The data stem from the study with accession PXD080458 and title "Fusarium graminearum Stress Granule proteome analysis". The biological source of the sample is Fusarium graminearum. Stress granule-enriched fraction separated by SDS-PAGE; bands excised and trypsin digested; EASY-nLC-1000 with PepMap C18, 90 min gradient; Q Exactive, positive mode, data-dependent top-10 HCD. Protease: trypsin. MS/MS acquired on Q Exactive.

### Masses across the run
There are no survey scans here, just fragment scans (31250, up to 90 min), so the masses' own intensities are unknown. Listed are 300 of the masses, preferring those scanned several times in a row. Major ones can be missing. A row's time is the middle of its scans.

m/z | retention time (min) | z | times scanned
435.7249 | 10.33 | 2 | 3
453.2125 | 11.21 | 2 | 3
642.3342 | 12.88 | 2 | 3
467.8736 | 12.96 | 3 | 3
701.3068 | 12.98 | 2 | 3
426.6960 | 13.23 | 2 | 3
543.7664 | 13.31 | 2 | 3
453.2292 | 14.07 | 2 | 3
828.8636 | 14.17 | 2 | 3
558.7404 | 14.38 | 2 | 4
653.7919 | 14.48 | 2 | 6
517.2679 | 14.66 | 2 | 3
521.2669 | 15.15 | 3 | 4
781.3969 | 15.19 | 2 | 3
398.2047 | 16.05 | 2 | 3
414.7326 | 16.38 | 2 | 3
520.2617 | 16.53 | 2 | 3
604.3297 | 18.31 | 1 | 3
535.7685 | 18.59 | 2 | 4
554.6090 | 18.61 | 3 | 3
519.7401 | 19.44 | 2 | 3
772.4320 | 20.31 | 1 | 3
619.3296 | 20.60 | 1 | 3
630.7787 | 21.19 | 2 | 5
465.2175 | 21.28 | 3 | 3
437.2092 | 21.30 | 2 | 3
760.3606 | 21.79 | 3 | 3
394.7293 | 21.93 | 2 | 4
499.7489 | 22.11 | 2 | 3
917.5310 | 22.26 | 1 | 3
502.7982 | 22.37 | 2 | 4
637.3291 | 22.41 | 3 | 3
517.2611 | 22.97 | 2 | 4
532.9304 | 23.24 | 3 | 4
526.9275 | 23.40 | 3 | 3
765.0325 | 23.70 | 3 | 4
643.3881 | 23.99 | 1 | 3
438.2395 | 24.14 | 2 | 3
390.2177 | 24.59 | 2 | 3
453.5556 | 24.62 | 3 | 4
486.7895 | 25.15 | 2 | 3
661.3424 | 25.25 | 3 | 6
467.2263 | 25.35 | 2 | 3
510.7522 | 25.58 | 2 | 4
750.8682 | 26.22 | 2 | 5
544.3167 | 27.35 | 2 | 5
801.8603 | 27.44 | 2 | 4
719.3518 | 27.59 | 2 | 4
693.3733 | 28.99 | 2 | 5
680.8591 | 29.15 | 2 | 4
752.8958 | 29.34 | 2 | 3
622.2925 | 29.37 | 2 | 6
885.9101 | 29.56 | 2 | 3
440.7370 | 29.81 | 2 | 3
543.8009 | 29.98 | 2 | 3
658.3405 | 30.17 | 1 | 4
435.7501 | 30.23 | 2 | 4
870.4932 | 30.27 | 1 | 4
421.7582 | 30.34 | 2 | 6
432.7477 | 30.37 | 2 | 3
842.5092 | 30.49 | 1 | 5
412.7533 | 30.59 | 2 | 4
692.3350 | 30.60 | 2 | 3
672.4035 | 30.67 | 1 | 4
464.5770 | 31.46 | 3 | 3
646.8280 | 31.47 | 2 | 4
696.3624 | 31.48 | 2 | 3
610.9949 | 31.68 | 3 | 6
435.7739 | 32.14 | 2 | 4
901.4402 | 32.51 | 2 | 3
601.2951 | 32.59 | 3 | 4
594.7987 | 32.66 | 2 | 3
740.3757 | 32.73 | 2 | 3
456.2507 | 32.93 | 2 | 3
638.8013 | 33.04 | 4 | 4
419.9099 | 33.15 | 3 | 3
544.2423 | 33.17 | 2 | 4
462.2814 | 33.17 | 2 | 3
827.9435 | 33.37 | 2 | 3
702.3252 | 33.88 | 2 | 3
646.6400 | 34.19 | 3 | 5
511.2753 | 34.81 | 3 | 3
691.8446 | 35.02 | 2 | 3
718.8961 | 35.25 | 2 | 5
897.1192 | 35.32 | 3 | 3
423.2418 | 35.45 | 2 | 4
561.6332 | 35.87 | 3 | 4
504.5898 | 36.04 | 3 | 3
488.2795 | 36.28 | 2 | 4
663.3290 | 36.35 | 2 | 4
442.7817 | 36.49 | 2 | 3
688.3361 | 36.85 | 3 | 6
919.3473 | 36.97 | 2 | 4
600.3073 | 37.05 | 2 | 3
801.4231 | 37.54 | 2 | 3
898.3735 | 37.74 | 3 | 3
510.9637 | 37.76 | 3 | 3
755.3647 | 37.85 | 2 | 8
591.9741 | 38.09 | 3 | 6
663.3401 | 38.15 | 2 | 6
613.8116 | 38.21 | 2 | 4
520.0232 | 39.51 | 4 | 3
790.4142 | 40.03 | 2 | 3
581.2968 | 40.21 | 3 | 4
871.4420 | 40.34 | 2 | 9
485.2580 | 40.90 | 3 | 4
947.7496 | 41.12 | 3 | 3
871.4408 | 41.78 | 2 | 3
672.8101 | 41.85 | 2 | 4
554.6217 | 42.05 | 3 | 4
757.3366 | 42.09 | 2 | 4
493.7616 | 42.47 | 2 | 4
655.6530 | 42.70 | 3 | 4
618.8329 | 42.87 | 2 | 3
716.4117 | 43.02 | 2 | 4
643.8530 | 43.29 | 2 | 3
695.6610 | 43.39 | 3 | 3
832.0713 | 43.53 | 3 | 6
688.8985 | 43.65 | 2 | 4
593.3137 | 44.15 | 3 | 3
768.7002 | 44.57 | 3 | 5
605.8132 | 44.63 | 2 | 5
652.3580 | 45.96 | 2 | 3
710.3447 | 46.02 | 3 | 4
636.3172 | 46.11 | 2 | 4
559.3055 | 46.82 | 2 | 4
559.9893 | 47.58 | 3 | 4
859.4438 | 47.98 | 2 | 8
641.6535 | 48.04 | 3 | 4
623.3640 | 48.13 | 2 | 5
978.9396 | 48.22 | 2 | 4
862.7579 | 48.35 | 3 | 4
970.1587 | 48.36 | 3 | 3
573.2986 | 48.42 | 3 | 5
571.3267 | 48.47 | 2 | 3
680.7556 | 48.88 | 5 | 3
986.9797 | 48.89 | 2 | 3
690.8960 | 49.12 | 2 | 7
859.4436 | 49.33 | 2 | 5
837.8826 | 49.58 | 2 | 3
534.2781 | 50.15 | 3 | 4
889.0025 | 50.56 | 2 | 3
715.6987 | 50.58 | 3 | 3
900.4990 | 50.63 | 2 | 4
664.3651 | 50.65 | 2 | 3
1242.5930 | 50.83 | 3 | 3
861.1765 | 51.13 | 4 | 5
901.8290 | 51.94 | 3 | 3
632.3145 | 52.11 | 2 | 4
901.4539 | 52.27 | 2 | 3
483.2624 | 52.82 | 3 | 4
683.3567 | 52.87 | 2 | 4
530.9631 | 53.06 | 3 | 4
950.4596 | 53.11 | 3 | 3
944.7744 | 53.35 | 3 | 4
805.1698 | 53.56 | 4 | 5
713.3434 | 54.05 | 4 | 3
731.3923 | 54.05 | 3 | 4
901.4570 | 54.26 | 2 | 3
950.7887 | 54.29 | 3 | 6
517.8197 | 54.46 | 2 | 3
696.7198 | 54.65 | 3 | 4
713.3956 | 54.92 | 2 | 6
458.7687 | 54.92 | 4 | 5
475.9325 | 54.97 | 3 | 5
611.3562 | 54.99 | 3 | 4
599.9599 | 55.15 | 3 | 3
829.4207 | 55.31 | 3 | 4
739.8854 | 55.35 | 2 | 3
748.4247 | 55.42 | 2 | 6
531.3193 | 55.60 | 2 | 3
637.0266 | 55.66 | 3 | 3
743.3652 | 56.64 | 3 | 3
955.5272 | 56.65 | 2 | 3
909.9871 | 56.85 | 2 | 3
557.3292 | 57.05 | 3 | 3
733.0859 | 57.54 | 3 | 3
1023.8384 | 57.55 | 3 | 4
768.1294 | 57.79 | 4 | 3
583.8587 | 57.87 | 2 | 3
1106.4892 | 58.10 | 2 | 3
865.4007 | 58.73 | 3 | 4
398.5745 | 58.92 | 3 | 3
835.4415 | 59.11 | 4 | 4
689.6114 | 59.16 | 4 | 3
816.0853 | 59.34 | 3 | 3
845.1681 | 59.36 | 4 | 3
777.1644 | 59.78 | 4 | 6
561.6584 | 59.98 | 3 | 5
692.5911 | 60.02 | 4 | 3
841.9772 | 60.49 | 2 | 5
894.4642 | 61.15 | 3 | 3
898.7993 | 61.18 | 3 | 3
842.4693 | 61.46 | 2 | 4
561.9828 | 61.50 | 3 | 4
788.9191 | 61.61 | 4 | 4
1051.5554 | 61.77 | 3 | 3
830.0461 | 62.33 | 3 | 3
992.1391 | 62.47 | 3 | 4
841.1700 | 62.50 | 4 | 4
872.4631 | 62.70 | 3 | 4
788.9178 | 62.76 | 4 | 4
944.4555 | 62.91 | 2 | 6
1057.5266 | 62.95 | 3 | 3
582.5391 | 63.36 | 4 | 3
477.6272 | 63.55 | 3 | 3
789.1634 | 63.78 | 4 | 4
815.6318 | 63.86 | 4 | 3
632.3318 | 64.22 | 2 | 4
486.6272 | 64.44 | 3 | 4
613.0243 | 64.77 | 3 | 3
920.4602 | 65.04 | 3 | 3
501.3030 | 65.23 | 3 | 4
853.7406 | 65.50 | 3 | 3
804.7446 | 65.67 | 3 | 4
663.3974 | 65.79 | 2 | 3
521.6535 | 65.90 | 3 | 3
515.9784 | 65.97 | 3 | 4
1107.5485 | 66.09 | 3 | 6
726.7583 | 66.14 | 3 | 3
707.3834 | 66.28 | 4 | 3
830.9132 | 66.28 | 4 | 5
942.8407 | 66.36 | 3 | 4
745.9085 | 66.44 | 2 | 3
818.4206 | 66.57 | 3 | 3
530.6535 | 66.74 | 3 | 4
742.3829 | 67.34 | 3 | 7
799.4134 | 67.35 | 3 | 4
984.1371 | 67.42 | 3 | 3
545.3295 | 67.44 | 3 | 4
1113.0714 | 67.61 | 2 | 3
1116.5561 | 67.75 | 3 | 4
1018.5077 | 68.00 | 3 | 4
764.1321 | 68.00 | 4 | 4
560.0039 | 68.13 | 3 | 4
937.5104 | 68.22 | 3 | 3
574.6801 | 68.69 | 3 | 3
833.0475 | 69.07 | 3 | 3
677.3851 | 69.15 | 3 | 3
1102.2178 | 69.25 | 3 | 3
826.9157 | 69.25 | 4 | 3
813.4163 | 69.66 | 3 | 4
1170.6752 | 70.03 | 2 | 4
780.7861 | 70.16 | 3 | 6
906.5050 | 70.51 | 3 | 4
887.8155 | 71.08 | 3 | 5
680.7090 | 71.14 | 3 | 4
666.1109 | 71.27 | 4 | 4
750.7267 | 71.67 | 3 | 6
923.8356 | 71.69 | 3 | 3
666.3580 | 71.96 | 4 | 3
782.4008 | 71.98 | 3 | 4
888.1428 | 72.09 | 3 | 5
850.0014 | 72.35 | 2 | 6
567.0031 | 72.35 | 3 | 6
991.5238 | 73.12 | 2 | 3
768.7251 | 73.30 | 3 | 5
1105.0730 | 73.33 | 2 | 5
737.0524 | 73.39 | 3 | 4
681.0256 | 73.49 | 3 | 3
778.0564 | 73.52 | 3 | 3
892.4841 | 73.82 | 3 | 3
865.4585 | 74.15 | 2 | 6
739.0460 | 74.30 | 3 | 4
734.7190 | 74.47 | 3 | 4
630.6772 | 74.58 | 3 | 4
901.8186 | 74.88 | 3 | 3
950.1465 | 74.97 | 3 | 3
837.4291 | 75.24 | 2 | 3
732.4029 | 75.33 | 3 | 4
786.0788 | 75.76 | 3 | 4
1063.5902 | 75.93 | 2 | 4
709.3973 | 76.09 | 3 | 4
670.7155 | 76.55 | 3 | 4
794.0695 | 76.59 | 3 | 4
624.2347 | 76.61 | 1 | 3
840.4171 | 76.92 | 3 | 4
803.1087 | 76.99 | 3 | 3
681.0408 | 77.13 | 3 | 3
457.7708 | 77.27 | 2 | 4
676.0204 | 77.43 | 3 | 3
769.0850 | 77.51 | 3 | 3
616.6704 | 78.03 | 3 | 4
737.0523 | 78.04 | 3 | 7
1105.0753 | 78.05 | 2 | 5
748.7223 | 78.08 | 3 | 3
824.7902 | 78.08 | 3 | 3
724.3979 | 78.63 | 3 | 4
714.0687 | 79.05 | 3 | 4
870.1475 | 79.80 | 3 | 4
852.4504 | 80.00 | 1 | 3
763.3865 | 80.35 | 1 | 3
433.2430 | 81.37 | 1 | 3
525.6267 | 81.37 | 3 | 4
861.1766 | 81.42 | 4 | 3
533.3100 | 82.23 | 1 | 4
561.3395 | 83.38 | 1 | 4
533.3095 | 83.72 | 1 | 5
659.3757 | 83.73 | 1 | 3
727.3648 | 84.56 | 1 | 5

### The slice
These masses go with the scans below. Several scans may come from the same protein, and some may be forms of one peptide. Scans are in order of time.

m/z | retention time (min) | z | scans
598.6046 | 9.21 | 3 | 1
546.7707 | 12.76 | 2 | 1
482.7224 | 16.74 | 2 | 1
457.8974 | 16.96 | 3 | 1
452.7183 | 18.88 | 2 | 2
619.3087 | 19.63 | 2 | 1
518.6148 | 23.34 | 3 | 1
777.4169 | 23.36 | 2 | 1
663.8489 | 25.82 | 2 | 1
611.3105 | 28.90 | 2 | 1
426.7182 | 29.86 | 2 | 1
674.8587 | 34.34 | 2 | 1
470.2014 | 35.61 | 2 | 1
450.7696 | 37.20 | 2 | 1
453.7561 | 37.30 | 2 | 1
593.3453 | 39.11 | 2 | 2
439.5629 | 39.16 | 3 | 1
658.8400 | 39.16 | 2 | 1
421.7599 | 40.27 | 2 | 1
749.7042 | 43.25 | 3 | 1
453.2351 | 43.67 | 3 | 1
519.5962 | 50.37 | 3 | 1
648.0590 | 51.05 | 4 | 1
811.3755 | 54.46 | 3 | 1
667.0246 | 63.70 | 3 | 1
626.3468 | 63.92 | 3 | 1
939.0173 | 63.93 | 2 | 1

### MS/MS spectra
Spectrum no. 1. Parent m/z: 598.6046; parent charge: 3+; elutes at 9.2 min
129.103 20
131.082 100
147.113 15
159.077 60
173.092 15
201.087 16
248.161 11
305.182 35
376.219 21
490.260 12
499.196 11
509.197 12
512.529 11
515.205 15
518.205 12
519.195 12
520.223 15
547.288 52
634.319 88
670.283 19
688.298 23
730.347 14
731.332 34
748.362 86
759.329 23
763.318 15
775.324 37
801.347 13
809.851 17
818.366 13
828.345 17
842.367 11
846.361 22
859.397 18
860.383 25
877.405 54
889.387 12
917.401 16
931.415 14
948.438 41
Top candidate: SADGKDNSAAENSGNAGTK [fairly confident]
Fragment annotation:
y1	147.113
y2	248.161
y3	305.182
y4	376.219
y5	490.260
y6	547.288
y7	634.319
y8	748.362
y9	877.405
y10	948.438
y17++	818.366
b2	159.077
b7	688.298
b8	775.324
b9	846.361
b10	917.401
y1-H2O	129.103
y8-H2O	730.347
y8-NH3	731.332
y9-H2O	859.397
y9-NH3	860.383
y10-NH3	931.415
y17-NH3++	809.851
b7-H2O	670.283
b9-H2O	828.345
b11-NH3++	515.205
a2	131.082
internal-AE-CO	173.092
internal-AE	201.087

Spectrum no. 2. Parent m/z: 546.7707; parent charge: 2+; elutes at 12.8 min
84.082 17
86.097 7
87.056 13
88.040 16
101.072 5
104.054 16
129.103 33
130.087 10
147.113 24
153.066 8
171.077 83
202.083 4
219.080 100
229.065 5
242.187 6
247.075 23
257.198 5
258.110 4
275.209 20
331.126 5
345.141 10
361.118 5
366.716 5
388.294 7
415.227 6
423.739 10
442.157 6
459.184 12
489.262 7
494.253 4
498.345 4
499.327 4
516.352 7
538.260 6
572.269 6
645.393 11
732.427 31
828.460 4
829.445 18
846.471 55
Top candidate: DMNSEQIKK [confident]
Fragment annotation:
y1	147.113
y2	275.209
y3	388.294
y4	516.352
y5	645.393
y6	732.427
y6++	366.716
y7	846.471
y7++	423.739
y8++	489.262
b2	247.075
b3	361.118
y1-H2O	129.103
y1-NH3	130.087
y2-H2O	257.198
y4-H2O	498.345
y4-NH3	499.327
y7-H2O	828.460
y7-NH3	829.445
y7-NH3++	415.227
b2-H2O	229.065
a1	88.040
a2	219.080
precursor-NH3++	538.260
internal-NS	202.083
internal-IK	242.187
internal-EQ	258.110
internal-NSE	331.126
internal-SEQ	345.141
internal-NSEQ	459.184
immonium K-NH3	84.082
immonium L/I	86.097
immonium N	87.056
immonium Q	101.072
immonium M	104.054

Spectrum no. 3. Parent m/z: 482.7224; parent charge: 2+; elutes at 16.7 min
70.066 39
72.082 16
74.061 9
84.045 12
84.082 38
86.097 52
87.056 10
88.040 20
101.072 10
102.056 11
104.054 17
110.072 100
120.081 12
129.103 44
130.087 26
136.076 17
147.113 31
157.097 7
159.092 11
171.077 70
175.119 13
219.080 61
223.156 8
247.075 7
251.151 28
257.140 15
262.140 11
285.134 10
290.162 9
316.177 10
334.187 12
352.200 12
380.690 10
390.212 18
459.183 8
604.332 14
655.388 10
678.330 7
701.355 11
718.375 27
Against scan 2, the neutral mass is about 128.10 Da lighter. Shared peaks include that scan's b2 and y1. Moved by the same mass: that scan's y6 to 604.332 (y5 here), y7 to 718.375 (y6 here).
Top candidate: DMNSEQIK [fairly confident]
Fragment annotation:
y1	147.113
y5	604.332
y6	718.375
b2	247.075
y1-H2O	129.103
y1-NH3	130.087
y6-NH3	701.355
a1	88.040
a2	219.080
internal-NSEQ	459.183
immonium E-H2O	84.045
immonium K-NH3	84.082
immonium L/I	86.097
immonium N	87.056
immonium Q	101.072
immonium E	102.056
immonium M	104.054

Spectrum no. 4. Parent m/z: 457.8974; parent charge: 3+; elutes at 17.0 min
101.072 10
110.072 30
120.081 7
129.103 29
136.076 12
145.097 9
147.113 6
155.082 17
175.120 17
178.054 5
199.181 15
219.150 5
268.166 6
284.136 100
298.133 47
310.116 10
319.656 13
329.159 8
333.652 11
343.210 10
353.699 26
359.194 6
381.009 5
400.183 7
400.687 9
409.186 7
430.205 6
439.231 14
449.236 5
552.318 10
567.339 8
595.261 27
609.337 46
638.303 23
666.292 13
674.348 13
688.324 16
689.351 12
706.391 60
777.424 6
Top candidate: GRDEHAPGIYTR [confident]
Fragment annotation:
y1	175.120
y3	439.231
y4	552.318
y5	609.337
y6	706.391
y6++	353.699
y7	777.424
b3	329.159
b5	595.261
b5++	298.133
b6	666.292
b6++	333.652
y8-NH3++	449.236
a6	638.303
internal-PG	155.082
internal-PGI	268.166
immonium H	110.072
immonium Y	136.076

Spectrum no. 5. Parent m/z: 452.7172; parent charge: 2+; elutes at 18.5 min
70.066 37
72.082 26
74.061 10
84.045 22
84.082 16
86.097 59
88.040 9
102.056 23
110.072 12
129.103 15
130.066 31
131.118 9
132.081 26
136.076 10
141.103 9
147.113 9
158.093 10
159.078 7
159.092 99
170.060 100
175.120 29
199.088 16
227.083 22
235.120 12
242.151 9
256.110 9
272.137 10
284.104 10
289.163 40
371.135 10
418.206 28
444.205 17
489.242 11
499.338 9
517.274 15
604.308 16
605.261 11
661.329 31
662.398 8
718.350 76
Top candidate: WGGSVENR [confident]
Fragment annotation:
y1	175.120
y2	289.163
y3	418.206
y4	517.274
y5	604.308
y6	661.329
y7	718.350
y1-NH3	158.093
y2-NH3	272.137
precursor-NH3++	444.205
immonium V	72.082
immonium E-H2O	84.045
immonium E	102.056
immonium W	159.092

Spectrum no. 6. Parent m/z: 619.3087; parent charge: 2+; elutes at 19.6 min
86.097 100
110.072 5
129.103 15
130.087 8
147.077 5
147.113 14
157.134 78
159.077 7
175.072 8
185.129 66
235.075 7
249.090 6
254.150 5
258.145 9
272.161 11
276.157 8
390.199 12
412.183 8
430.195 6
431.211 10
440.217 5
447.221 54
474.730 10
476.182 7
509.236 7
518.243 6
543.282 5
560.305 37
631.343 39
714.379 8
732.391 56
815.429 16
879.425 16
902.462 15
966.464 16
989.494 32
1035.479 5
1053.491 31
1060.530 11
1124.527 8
Top candidate: LASSM(ox)TALGNEK [confident]
Fragment annotation:
y1	147.113
y2	276.157
y3	390.199
y4	447.221
y5	560.305
y6	631.343
y7	732.391
y8	879.425
y8++	440.217
y9	966.464
y10	1053.491
y11	1124.527
b2	185.129
b3	272.161
y1-H2O	129.103
y1-NH3	130.087
y2-H2O	258.145
y4-NH3	430.195
y5-NH3	543.282
y7-H2O	714.379
y8-CH4SO	815.429
y8-H2O++	431.211
y9-CH4SO	902.462
y9-H2O++	474.730
y10-CH4SO	989.494
y10-H2O	1035.479
y10-H2O++	518.243
y11-CH4SO	1060.530
b3-H2O	254.150
a2	157.134
internal-SS-CO	147.077
internal-AS	159.077
internal-SS	175.072
internal-SM(ox)	235.075
internal-M(ox)T	249.090
immonium L/I	86.097

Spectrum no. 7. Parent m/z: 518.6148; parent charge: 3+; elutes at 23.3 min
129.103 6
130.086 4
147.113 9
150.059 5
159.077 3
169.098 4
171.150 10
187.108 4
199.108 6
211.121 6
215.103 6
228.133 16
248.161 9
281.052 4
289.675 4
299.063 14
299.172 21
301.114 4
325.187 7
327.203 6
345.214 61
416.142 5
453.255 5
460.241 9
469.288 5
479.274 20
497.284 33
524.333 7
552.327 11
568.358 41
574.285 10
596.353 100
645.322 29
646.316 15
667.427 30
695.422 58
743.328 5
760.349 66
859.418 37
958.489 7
Top candidate: ARPATVVVDANDPTK [confident]
Fragment annotation:
y1	147.113
y2	248.161
y3	345.214
y4	460.241
y5	574.285
y6	645.322
y7	760.349
y8	859.418
y9	958.489
b5	497.284
b6	596.353
b7	695.422
y1-H2O	129.103
y1-NH3	130.086
y3-H2O	327.203
y7-NH3	743.328
b2-NH3	211.121
b5-H2O	479.274
b6-H2O++	289.675
a5	469.288
a6	568.358
a7	667.427
internal-PA	169.098
internal-VD-CO	187.108
internal-PT	199.108
internal-VD	215.103
internal-DAN	301.114
internal-DAND	416.142

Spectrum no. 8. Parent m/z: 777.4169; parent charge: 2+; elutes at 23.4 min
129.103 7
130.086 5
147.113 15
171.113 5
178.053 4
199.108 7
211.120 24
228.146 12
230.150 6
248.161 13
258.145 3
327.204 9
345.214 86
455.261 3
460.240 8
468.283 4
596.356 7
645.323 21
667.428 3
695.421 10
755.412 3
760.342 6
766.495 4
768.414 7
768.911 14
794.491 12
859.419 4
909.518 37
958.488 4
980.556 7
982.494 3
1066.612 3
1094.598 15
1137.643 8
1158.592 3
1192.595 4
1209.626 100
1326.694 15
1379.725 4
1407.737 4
The same neutral mass as scan 7, at another charge and at about the same time. The peaks in common include that scan's b7, y1, y2, y3, y4, y6, y8 and y9.
Top candidate: ARPATVVVDANDPTK [confident]
Fragment annotation:
y1	147.113
y2	248.161
y3	345.214
y4	460.240
y6	645.323
y8	859.419
y9	958.488
y13	1326.694
b2	228.146
b6	596.356
b7	695.421
b8	794.491
b9	909.518
b9++	455.261
b10	980.556
b11	1094.598
b12	1209.626
b14	1407.737
y1-H2O	129.103
y1-NH3	130.086
y2-H2O	230.150
y3-H2O	327.204
b2-NH3	211.120
b12-NH3	1192.595
a7	667.428
a8	766.495
a14	1379.725
precursor-H2O++	768.414
precursor-NH3++	768.911
internal-PT-CO	171.113
internal-PT	199.108
internal-PATVV	468.283

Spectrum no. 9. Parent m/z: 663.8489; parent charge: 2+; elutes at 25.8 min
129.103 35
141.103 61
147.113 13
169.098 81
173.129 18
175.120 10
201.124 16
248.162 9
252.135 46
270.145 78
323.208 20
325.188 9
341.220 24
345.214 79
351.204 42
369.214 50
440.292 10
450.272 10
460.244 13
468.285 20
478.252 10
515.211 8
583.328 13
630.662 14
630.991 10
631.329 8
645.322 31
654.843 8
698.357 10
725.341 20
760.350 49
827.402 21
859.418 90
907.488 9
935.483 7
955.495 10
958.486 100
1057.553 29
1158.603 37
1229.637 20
Relative to scan 8, the neutral mass is about 227.14 Da lighter. Recurring here: scan 8's y1, y2, y3, y4, y6, y8 and y9. Moved by the same mass: scan 8's b6 to 369.214 (b4 here), b7 to 468.285 (b5 here).
Top candidate: PATVVVDANDPTK [confident]
Fragment annotation:
y1	147.113
y2	248.162
y3	345.214
y4	460.244
y6	645.322
y7	760.350
y8	859.418
y9	958.486
y10	1057.553
y11	1158.603
y12	1229.637
b2	169.098
b3	270.145
b4	369.214
b5	468.285
y1-H2O	129.103
b3-H2O	252.135
b4-H2O	351.204
b5-H2O	450.272
a2	141.103
a4	341.220
precursor-H2O++	654.843
internal-TV-CO	173.129
internal-TV	201.124

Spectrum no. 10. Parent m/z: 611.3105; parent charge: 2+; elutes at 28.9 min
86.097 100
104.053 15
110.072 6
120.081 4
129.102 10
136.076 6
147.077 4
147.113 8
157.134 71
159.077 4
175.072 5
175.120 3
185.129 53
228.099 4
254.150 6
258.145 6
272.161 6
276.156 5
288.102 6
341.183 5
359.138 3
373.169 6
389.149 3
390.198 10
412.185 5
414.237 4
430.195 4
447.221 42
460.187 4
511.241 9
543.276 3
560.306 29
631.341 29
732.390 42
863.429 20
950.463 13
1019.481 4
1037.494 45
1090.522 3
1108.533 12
Compared with scan 6, the neutral mass is about 16.00 Da lighter. Recurring here: scan 6's b3, y1, y2, y3, y4, y5, y6 and y7. Shifted by that mass: that scan's y8 to 863.429, y9 to 950.463, y10 to 1037.494, y11 to 1108.533.
Top candidate: LASSMTALGNEK [confident]
Fragment annotation:
y1	147.113
y2	276.156
y3	390.198
y4	447.221
y5	560.306
y6	631.341
y7	732.390
y8	863.429
y9	950.463
y10	1037.494
y11	1108.533
b2	185.129
b3	272.161
y1-H2O	129.102
y2-H2O	258.145
y3-NH3	373.169
y4-NH3	430.195
y5-NH3	543.276
y10-H2O	1019.481
y11-H2O	1090.522
b3-H2O	254.150
b4-H2O	341.183
a2	157.134
internal-SS-CO	147.077
internal-AS	159.077
internal-SS	175.072
immonium L/I	86.097
immonium M	104.053

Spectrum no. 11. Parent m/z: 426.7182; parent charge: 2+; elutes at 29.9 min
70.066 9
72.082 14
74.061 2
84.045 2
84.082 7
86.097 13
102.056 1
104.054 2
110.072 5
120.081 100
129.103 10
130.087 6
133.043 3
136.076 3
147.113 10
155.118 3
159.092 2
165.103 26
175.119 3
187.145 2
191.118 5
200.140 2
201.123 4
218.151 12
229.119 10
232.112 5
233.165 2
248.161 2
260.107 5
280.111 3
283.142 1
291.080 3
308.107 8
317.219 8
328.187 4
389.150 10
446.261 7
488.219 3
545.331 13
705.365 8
Top candidate: FC(cam)VEVAK [confident]
Fragment annotation:
y1	147.113
y2	218.151
y3	317.219
y4	446.261
y5	545.331
y6	705.365
b2	308.107
y1-H2O	129.103
y1-NH3	130.087
y2-H2O	200.140
y2-NH3	201.123
a2	280.111
internal-VE	229.119
internal-C(cam)V-CO	232.112
internal-C(cam)V	260.107
internal-VEV	328.187
internal-C(cam)VE	389.150
internal-C(cam)VEV	488.219
immonium V	72.082
immonium E-H2O	84.045
immonium K-NH3	84.082
immonium E	102.056
immonium F	120.081
immonium C(cam)	133.043

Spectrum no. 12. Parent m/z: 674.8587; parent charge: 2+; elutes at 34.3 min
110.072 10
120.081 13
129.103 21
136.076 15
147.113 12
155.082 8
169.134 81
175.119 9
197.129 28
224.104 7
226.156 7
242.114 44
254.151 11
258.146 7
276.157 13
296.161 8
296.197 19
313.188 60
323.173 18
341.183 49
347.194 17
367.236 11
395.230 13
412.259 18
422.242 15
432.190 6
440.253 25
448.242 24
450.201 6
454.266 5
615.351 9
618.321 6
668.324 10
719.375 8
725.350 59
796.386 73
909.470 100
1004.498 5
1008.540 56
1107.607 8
Top candidate: SGPVVLAGGYTAEK [confident]
Fragment annotation:
y1	147.113
y2	276.157
y3	347.194
y4	448.242
y6	668.324
y7	725.350
y8	796.386
y9	909.470
y10	1008.540
y11	1107.607
b3	242.114
b4	341.183
b5	440.253
y1-H2O	129.103
y2-H2O	258.146
b3-H2O	224.104
b4-H2O	323.173
b5-H2O	422.242
a4	313.188
a5	412.259
internal-GP	155.082
internal-PV-CO	169.134
internal-PV	197.129
internal-GPV	254.151
internal-PVV	296.197
immonium Y	136.076

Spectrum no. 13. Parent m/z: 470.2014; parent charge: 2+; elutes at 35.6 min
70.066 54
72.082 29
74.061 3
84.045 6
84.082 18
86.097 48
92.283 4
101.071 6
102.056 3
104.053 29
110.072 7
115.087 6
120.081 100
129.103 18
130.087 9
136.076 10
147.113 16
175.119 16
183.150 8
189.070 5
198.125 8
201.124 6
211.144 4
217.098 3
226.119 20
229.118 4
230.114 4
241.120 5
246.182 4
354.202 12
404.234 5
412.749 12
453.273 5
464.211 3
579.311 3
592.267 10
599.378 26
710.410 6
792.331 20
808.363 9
Top candidate: unknown

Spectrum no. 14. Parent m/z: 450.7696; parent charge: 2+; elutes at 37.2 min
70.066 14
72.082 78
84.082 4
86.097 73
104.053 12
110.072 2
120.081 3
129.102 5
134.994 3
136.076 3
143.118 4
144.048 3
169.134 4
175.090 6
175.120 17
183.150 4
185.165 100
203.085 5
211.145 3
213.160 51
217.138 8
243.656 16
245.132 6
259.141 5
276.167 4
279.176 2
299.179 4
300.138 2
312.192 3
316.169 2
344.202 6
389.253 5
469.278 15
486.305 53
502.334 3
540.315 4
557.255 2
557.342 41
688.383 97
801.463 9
Top candidate: VLMAPLTR [confident]
Fragment annotation:
y1	175.120
y2	276.167
y3	389.253
y4	486.305
y4++	243.656
y5	557.342
y5++	279.176
y6	688.383
y7	801.463
b2	213.160
b3	344.202
y2-NH3	259.141
y4-NH3	469.278
y5-NH3	540.315
a2	185.165
internal-MA-CO	175.090
internal-PL-CO	183.150
internal-MA	203.085
internal-PL	211.145
internal-LM-CO	217.138
internal-LM	245.132
internal-MAP	300.138
internal-PLT	312.192
internal-LMA	316.169
immonium P	70.066
immonium V	72.082
immonium L/I	86.097
immonium M	104.053

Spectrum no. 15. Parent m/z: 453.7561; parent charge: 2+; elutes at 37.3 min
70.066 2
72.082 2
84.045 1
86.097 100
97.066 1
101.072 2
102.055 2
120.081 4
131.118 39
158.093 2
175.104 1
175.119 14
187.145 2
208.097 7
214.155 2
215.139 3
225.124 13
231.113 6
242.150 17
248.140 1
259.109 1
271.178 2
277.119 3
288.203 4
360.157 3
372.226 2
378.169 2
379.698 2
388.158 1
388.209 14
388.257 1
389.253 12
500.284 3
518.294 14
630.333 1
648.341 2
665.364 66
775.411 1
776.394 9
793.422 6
Top candidate: LQFETLR [confident]
Fragment annotation:
y1	175.119
y2	288.203
y3	389.253
y4	518.294
y5	665.364
y6	793.422
b2	242.150
y1-NH3	158.093
y2-NH3	271.178
y3-NH3	372.226
y4-H2O	500.284
y5-NH3	648.341
y6-H2O	775.411
y6-NH3	776.394
y6-H2O++	388.209
b2-NH3	225.124
a2	214.155
internal-TL-CO	187.145
internal-TL	215.139
internal-FE-H2O	259.109
internal-FE	277.119
internal-FET-H2O	360.157
internal-FET	378.169
immonium E-H2O	84.045
immonium L/I	86.097
immonium Q	101.072
immonium E	102.055
immonium F	120.081

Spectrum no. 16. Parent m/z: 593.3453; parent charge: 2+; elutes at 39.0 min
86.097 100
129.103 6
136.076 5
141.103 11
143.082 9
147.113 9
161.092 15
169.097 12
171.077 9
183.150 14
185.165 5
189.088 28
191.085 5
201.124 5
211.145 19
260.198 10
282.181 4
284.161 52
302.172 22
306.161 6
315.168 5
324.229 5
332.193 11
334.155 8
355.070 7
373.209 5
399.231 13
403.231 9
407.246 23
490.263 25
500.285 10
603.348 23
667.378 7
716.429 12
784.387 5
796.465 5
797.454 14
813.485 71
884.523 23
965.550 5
Top candidate: TSIAPLISANAK [confident]
Fragment annotation:
y1	147.113
y3	332.193
y4	403.231
y5	490.263
y6	603.348
y7	716.429
y8	813.485
y8++	407.246
y9	884.523
b2	189.088
b3	302.172
b4	373.209
y1-H2O	129.103
y2-NH3	201.124
y3-NH3	315.168
y8-NH3	796.465
b2-H2O	171.077
b3-H2O	284.161
a2	161.092
internal-AP-CO	141.103
internal-AP	169.097
internal-PL-CO	183.150
internal-PL	211.145
internal-IAP	282.181
internal-PLI	324.229
immonium L/I	86.097

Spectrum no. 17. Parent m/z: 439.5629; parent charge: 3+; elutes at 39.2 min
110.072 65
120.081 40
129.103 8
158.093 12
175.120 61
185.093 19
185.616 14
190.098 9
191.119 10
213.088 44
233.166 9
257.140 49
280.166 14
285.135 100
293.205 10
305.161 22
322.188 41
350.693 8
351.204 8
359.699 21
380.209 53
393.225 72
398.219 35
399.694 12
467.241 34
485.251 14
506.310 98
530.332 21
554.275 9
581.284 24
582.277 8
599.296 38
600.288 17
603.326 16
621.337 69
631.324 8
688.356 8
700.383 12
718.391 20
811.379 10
Top candidate: HFISNPDLAFR [confident]
Fragment annotation:
y1	175.120
y2	322.188
y3	393.225
y4	506.310
y5	621.337
y6	718.391
y6++	359.699
b2	285.135
b3	398.219
b4	485.251
b5	599.296
b7	811.379
y1-NH3	158.093
y2-NH3	305.161
y5-H2O	603.326
y6-H2O	700.383
y6-H2O++	350.693
b3-H2O	380.209
b4-H2O	467.241
b5-H2O	581.284
a2	257.140
internal-PD-CO	185.093
internal-PD	213.088
immonium H	110.072
immonium F	120.081

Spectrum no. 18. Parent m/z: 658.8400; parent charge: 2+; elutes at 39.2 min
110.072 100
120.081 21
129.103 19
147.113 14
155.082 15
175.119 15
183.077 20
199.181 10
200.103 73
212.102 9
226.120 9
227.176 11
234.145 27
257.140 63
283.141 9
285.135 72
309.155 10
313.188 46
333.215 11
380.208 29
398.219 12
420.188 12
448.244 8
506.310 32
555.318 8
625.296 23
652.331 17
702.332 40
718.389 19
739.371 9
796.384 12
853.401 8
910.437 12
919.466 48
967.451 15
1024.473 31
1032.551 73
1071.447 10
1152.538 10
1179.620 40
Same neutral mass as scan 17, at another charge and at about the same time. The peaks in common include that scan's b2, b3, y1, y4 and y6.
Top candidate: HFISNPDLAFR [confident]
Fragment annotation:
y1	175.119
y4	506.310
y6	718.389
y8	919.466
y9	1032.551
y10	1179.620
b2	285.135
b3	398.219
b3-H2O	380.208
a2	257.140
internal-NP	212.102
immonium H	110.072
immonium F	120.081

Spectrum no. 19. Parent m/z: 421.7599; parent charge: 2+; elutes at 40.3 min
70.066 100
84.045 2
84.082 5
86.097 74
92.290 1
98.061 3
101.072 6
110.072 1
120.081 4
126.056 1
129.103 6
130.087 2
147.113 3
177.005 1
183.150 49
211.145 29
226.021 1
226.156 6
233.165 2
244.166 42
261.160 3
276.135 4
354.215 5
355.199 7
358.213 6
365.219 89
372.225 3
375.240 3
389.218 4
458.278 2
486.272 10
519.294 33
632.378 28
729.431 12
Top candidate: LPLFQPK [confident]
Fragment annotation:
y1	147.113
y2	244.166
y3	372.225
y4	519.294
y5	632.378
y6	729.431
y6++	365.219
b2	211.145
y1-H2O	129.103
y1-NH3	130.087
y2-H2O	226.156
y3-H2O	354.215
y3-NH3	355.199
a2	183.150
internal-LF-CO	233.165
internal-LF	261.160
internal-FQ	276.135
internal-PLF	358.213
internal-LFQ	389.218
internal-PLFQ	486.272
immonium P	70.066
immonium Q-NH3	84.045
immonium K-NH3	84.082
immonium L/I	86.097
immonium Q	101.072
immonium F	120.081

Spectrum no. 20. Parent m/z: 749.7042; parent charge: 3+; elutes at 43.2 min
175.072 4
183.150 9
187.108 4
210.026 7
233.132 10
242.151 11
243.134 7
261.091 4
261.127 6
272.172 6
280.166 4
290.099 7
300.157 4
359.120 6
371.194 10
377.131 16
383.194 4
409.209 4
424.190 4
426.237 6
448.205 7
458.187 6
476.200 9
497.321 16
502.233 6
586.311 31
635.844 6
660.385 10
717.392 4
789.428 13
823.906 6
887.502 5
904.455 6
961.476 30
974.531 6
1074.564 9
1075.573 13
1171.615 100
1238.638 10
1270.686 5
Top candidate: AGLEMVSSSDVPIGDEYPKPR [confident]
Fragment annotation:
y2	272.172
y4	497.321
y5	660.385
y6	789.428
y7	904.455
y8	961.476
y9	1074.564
y10	1171.615
y10++	586.311
y11	1270.686
y11++	635.844
y15++	823.906
b3	242.151
b4	371.194
b5	502.233
internal-SS	175.072
internal-VS	187.108
internal-LE	243.134
internal-EM	261.091
internal-SSD	290.099
internal-GLE	300.157
internal-SSSD	377.131
internal-PIGD	383.194

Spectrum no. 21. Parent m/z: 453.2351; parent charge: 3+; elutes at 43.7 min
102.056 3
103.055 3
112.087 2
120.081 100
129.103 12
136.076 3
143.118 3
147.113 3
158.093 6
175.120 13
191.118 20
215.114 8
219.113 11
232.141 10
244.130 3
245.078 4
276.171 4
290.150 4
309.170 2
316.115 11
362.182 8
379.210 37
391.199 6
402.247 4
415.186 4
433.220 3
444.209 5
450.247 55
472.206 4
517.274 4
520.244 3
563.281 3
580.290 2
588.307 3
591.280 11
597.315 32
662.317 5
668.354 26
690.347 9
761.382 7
Top candidate: FKDEAVAFAFGR [confident]
Fragment annotation:
y1	175.120
y2	232.141
y3	379.210
y4	450.247
y5	597.315
y6	668.354
b2	276.171
b3	391.199
b4	520.244
b5	591.280
b6	690.347
b7	761.382
y1-NH3	158.093
y2-NH3	215.114
y3-NH3	362.182
y4-NH3	433.220
y5-NH3	580.290
a5	563.281
internal-AF-CO	191.118
internal-AF	219.113
internal-KD	244.130
internal-DE	245.078
internal-AFA	290.150
internal-DEA	316.115
internal-DEAV	415.186
internal-KDEA	444.209
immonium E	102.056
immonium R-NH3	112.087
immonium F	120.081

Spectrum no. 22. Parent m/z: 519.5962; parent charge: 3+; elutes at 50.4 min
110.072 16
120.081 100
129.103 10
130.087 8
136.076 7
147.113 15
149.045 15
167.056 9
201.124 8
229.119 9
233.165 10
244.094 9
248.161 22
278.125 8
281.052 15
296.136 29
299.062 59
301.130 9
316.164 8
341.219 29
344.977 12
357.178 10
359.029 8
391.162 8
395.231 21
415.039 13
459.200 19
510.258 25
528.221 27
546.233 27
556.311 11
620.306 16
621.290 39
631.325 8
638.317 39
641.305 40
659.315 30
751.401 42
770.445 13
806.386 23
Top candidate: SAHYSLFLQDFTK [confident]
Fragment annotation:
y1	147.113
y2	248.161
y3	395.231
y4	510.258
y5	638.317
y6	751.401
y10++	631.325
b3	296.136
b4	459.200
b5	546.233
b6	659.315
b7	806.386
y1-H2O	129.103
y1-NH3	130.087
y5-H2O	620.306
y5-NH3	621.290
b3-H2O	278.125
b5-H2O	528.221
b6-H2O	641.305
internal-SL	201.124
internal-QD	244.094
internal-HY	301.130
internal-LQD	357.178
internal-QDF	391.162
immonium H	110.072
immonium F	120.081
immonium Y	136.076

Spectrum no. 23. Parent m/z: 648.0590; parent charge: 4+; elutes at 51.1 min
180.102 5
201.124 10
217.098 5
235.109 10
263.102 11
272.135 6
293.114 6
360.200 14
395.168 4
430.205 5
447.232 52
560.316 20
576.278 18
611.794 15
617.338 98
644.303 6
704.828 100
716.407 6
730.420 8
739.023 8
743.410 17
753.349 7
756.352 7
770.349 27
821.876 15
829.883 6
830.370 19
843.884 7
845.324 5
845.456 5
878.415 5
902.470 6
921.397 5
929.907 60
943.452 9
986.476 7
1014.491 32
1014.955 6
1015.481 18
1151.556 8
Top candidate: RTEQEADLAHAADMFGDIGISANR isolated at M+1 [confident]
Fragment annotation:
y3	360.200
y4	447.232
y5	560.316
y6	617.338
y7	730.420
y8	845.456
y9	902.470
b5	644.303
b7	830.370
b8	943.452
b9	1014.491
b10	1151.556
b10++	576.278
b11++	611.794
b13++	704.828
b14++	770.349
b15++	843.884
b17++	929.907
b19++	1014.955
y2-NH3	272.135
y4-NH3	430.205
b17-NH3++	921.397
internal-IS	201.124
internal-HAAD	395.168

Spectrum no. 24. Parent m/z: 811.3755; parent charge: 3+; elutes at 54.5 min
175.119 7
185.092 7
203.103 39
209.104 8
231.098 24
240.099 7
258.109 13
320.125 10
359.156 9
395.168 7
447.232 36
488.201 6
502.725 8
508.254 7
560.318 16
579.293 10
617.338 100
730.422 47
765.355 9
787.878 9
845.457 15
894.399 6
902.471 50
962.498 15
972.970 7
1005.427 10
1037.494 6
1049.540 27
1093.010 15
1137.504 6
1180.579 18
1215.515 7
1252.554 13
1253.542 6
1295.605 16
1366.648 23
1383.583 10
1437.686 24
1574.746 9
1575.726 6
Top candidate: TEQEADLAHAADMFGDIGISANR [confident]
Fragment annotation:
y1	175.119
y4	447.232
y5	560.318
y6	617.338
y7	730.422
y8	845.457
y9	902.471
y10	1049.540
y11	1180.579
y12	1295.605
y13	1366.648
y14	1437.686
y15	1574.746
y15++	787.878
y19++	972.970
y20++	1037.494
b2	231.098
b3	359.156
b4	488.201
b12	1252.554
b13	1383.583
y21-NH3++	1093.010
a2	203.103
internal-AH	209.104
internal-EQ-H2O	240.099
internal-EQ	258.109
internal-FGD	320.125
internal-HAAD	395.168

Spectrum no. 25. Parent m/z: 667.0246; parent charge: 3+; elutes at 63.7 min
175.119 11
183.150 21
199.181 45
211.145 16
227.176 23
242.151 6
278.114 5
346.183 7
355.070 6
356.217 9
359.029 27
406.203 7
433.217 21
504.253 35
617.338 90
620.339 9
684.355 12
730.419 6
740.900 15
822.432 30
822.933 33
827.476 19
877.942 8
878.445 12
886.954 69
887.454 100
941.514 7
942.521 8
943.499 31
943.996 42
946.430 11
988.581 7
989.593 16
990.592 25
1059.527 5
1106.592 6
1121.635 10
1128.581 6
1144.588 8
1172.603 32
Top candidate: not identified

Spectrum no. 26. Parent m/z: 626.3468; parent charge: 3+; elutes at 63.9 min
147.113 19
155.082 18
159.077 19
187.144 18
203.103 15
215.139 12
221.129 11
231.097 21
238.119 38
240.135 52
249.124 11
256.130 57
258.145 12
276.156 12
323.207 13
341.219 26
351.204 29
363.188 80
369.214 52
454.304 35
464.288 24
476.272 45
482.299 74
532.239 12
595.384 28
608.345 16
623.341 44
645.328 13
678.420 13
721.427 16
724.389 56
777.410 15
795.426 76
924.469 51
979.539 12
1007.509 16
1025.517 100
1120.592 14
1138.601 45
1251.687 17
Top candidate: ASVPGTLLITEATFISEK [confident]
Fragment annotation:
y1	147.113
y2	276.156
y3	363.188
y4	476.272
y5	623.341
y6	724.389
y7	795.426
y8	924.469
y9	1025.517
y10	1138.601
y11	1251.687
b2	159.077
b3	258.145
y7-H2O	777.410
y9-H2O	1007.509
y10-H2O	1120.592
b3-H2O	240.135
b7-H2O	608.345
b8-H2O	721.427
internal-PG	155.082
internal-TL-CO	187.144
internal-TE-CO	203.103
internal-TL	215.139
internal-TF-CO	221.129
internal-TE	231.097
internal-PGT-H2O	238.119
internal-TF	249.124
internal-PGT	256.130
internal-PGTL	369.214
internal-PGTLL	482.299
internal-PGTLLI	595.384

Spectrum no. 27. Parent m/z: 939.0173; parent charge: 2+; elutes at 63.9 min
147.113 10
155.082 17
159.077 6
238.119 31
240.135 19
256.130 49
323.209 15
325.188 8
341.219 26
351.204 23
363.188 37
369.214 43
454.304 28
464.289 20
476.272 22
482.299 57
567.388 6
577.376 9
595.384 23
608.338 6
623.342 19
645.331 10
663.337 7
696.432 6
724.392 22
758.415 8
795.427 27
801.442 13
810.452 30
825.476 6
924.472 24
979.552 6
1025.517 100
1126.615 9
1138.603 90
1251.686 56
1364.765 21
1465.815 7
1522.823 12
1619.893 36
Same neutral mass as scan 26, in a different charge state and at about the same time. Shared peaks include scan 26's y4, y5, y6, y7, y8, y9, y10 and y11.
Top candidate: ASVPGTLLITEATFISEK [confident]
Fragment annotation:
y1	147.113
y3	363.188
y4	476.272
y5	623.342
y6	724.392
y7	795.427
y8	924.472
y9	1025.517
y10	1138.603
y11	1251.686
y12	1364.765
y13	1465.815
y15	1619.893
y15++	810.452
b2	159.077
y15-H2O++	801.442
b3-H2O	240.135
b7-H2O	608.338
internal-PG	155.082
internal-PGT-H2O	238.119
internal-PGT	256.130
internal-PGTL	369.214
internal-PGTLL	482.299
internal-PGTLLI	595.384

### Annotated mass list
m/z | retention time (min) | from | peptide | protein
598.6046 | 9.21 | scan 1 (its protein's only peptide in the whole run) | SADGKDNSAAENSGNAGTK | Transcriptional activator HAP2 (A0A2H3FHW8) (rests on one peptide)
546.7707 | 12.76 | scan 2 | DMNSEQIKK | HCR1
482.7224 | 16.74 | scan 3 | DMNSEQIK | HCR1
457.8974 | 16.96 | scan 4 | GRDEHAPGIYTR | Chromosome 2, complete genome (V6RDM6)
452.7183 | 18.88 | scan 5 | WGGSVENR | Chromosome 2, complete genome (V6RDM6)
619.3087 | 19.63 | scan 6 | LASSM(ox)TALGNEK | HCR1
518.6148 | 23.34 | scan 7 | ARPATVVVDANDPTK | HCR1
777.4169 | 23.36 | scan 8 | ARPATVVVDANDPTK | HCR1
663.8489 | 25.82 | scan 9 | PATVVVDANDPTK | HCR1
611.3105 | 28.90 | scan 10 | LASSMTALGNEK | HCR1
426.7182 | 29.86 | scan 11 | FC(cam)VEVAK | Chromosome 2, complete genome (V6RDM6)
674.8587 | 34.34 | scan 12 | SGPVVLAGGYTAEK | Chromosome 2, complete genome (V6RDM6)
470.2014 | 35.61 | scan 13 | no label | -
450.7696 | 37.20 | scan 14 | VLMAPLTR | Chromosome 2, complete genome (V6RDM6)
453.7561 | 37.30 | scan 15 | LQFETLR | HCR1
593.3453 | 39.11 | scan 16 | TSIAPLISANAK | HCR1
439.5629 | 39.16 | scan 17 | HFISNPDLAFR | Chromosome 2, complete genome (V6RDM6)
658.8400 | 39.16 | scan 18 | HFISNPDLAFR | Chromosome 2, complete genome (V6RDM6)
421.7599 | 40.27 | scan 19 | LPLFQPK | HCR1
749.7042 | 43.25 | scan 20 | AGLEMVSSSDVPIGDEYPKPR | Chromosome 2, complete genome (V6RDM6)
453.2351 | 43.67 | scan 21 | FKDEAVAFAFGR | Chromosome 2, complete genome (V6RDM6)
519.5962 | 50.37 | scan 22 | SAHYSLFLQDFTK | HCR1
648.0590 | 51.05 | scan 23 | RTEQEADLAHAADMFGDIGISANR isolated at M+1 | HCR1
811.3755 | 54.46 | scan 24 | TEQEADLAHAADMFGDIGISANR | HCR1
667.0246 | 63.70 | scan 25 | no label | -
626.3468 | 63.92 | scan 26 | ASVPGTLLITEATFISEK | Chromosome 2, complete genome (V6RDM6)
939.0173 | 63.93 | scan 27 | ASVPGTLLITEATFISEK | Chromosome 2, complete genome (V6RDM6)

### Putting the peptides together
- Scans 2, 3, 6, 7, 8, 9, 10, 15, 16, 19, 22, 23 and 24: 11 peptides of Eukaryotic translation initiation factor 3 subunit J (HCR1, A0A2H3FU83, Gibberella zeae). These scans cover residues 116-139, 142-156, 163-169, 172-203 and 208-228 of its 276 residues.
- Scans 4, 5, 11, 12, 14, 17, 18, 20, 21, 26 and 27: 9 peptides of Chromosome 2, complete genome (FG03262.1, V6RDM6, Gibberella zeae). These scans cover residues 19-26, 46-63, 66-77, 116-136, 190-197, 200-206, 286-299 and 308-330 of its 369 residues.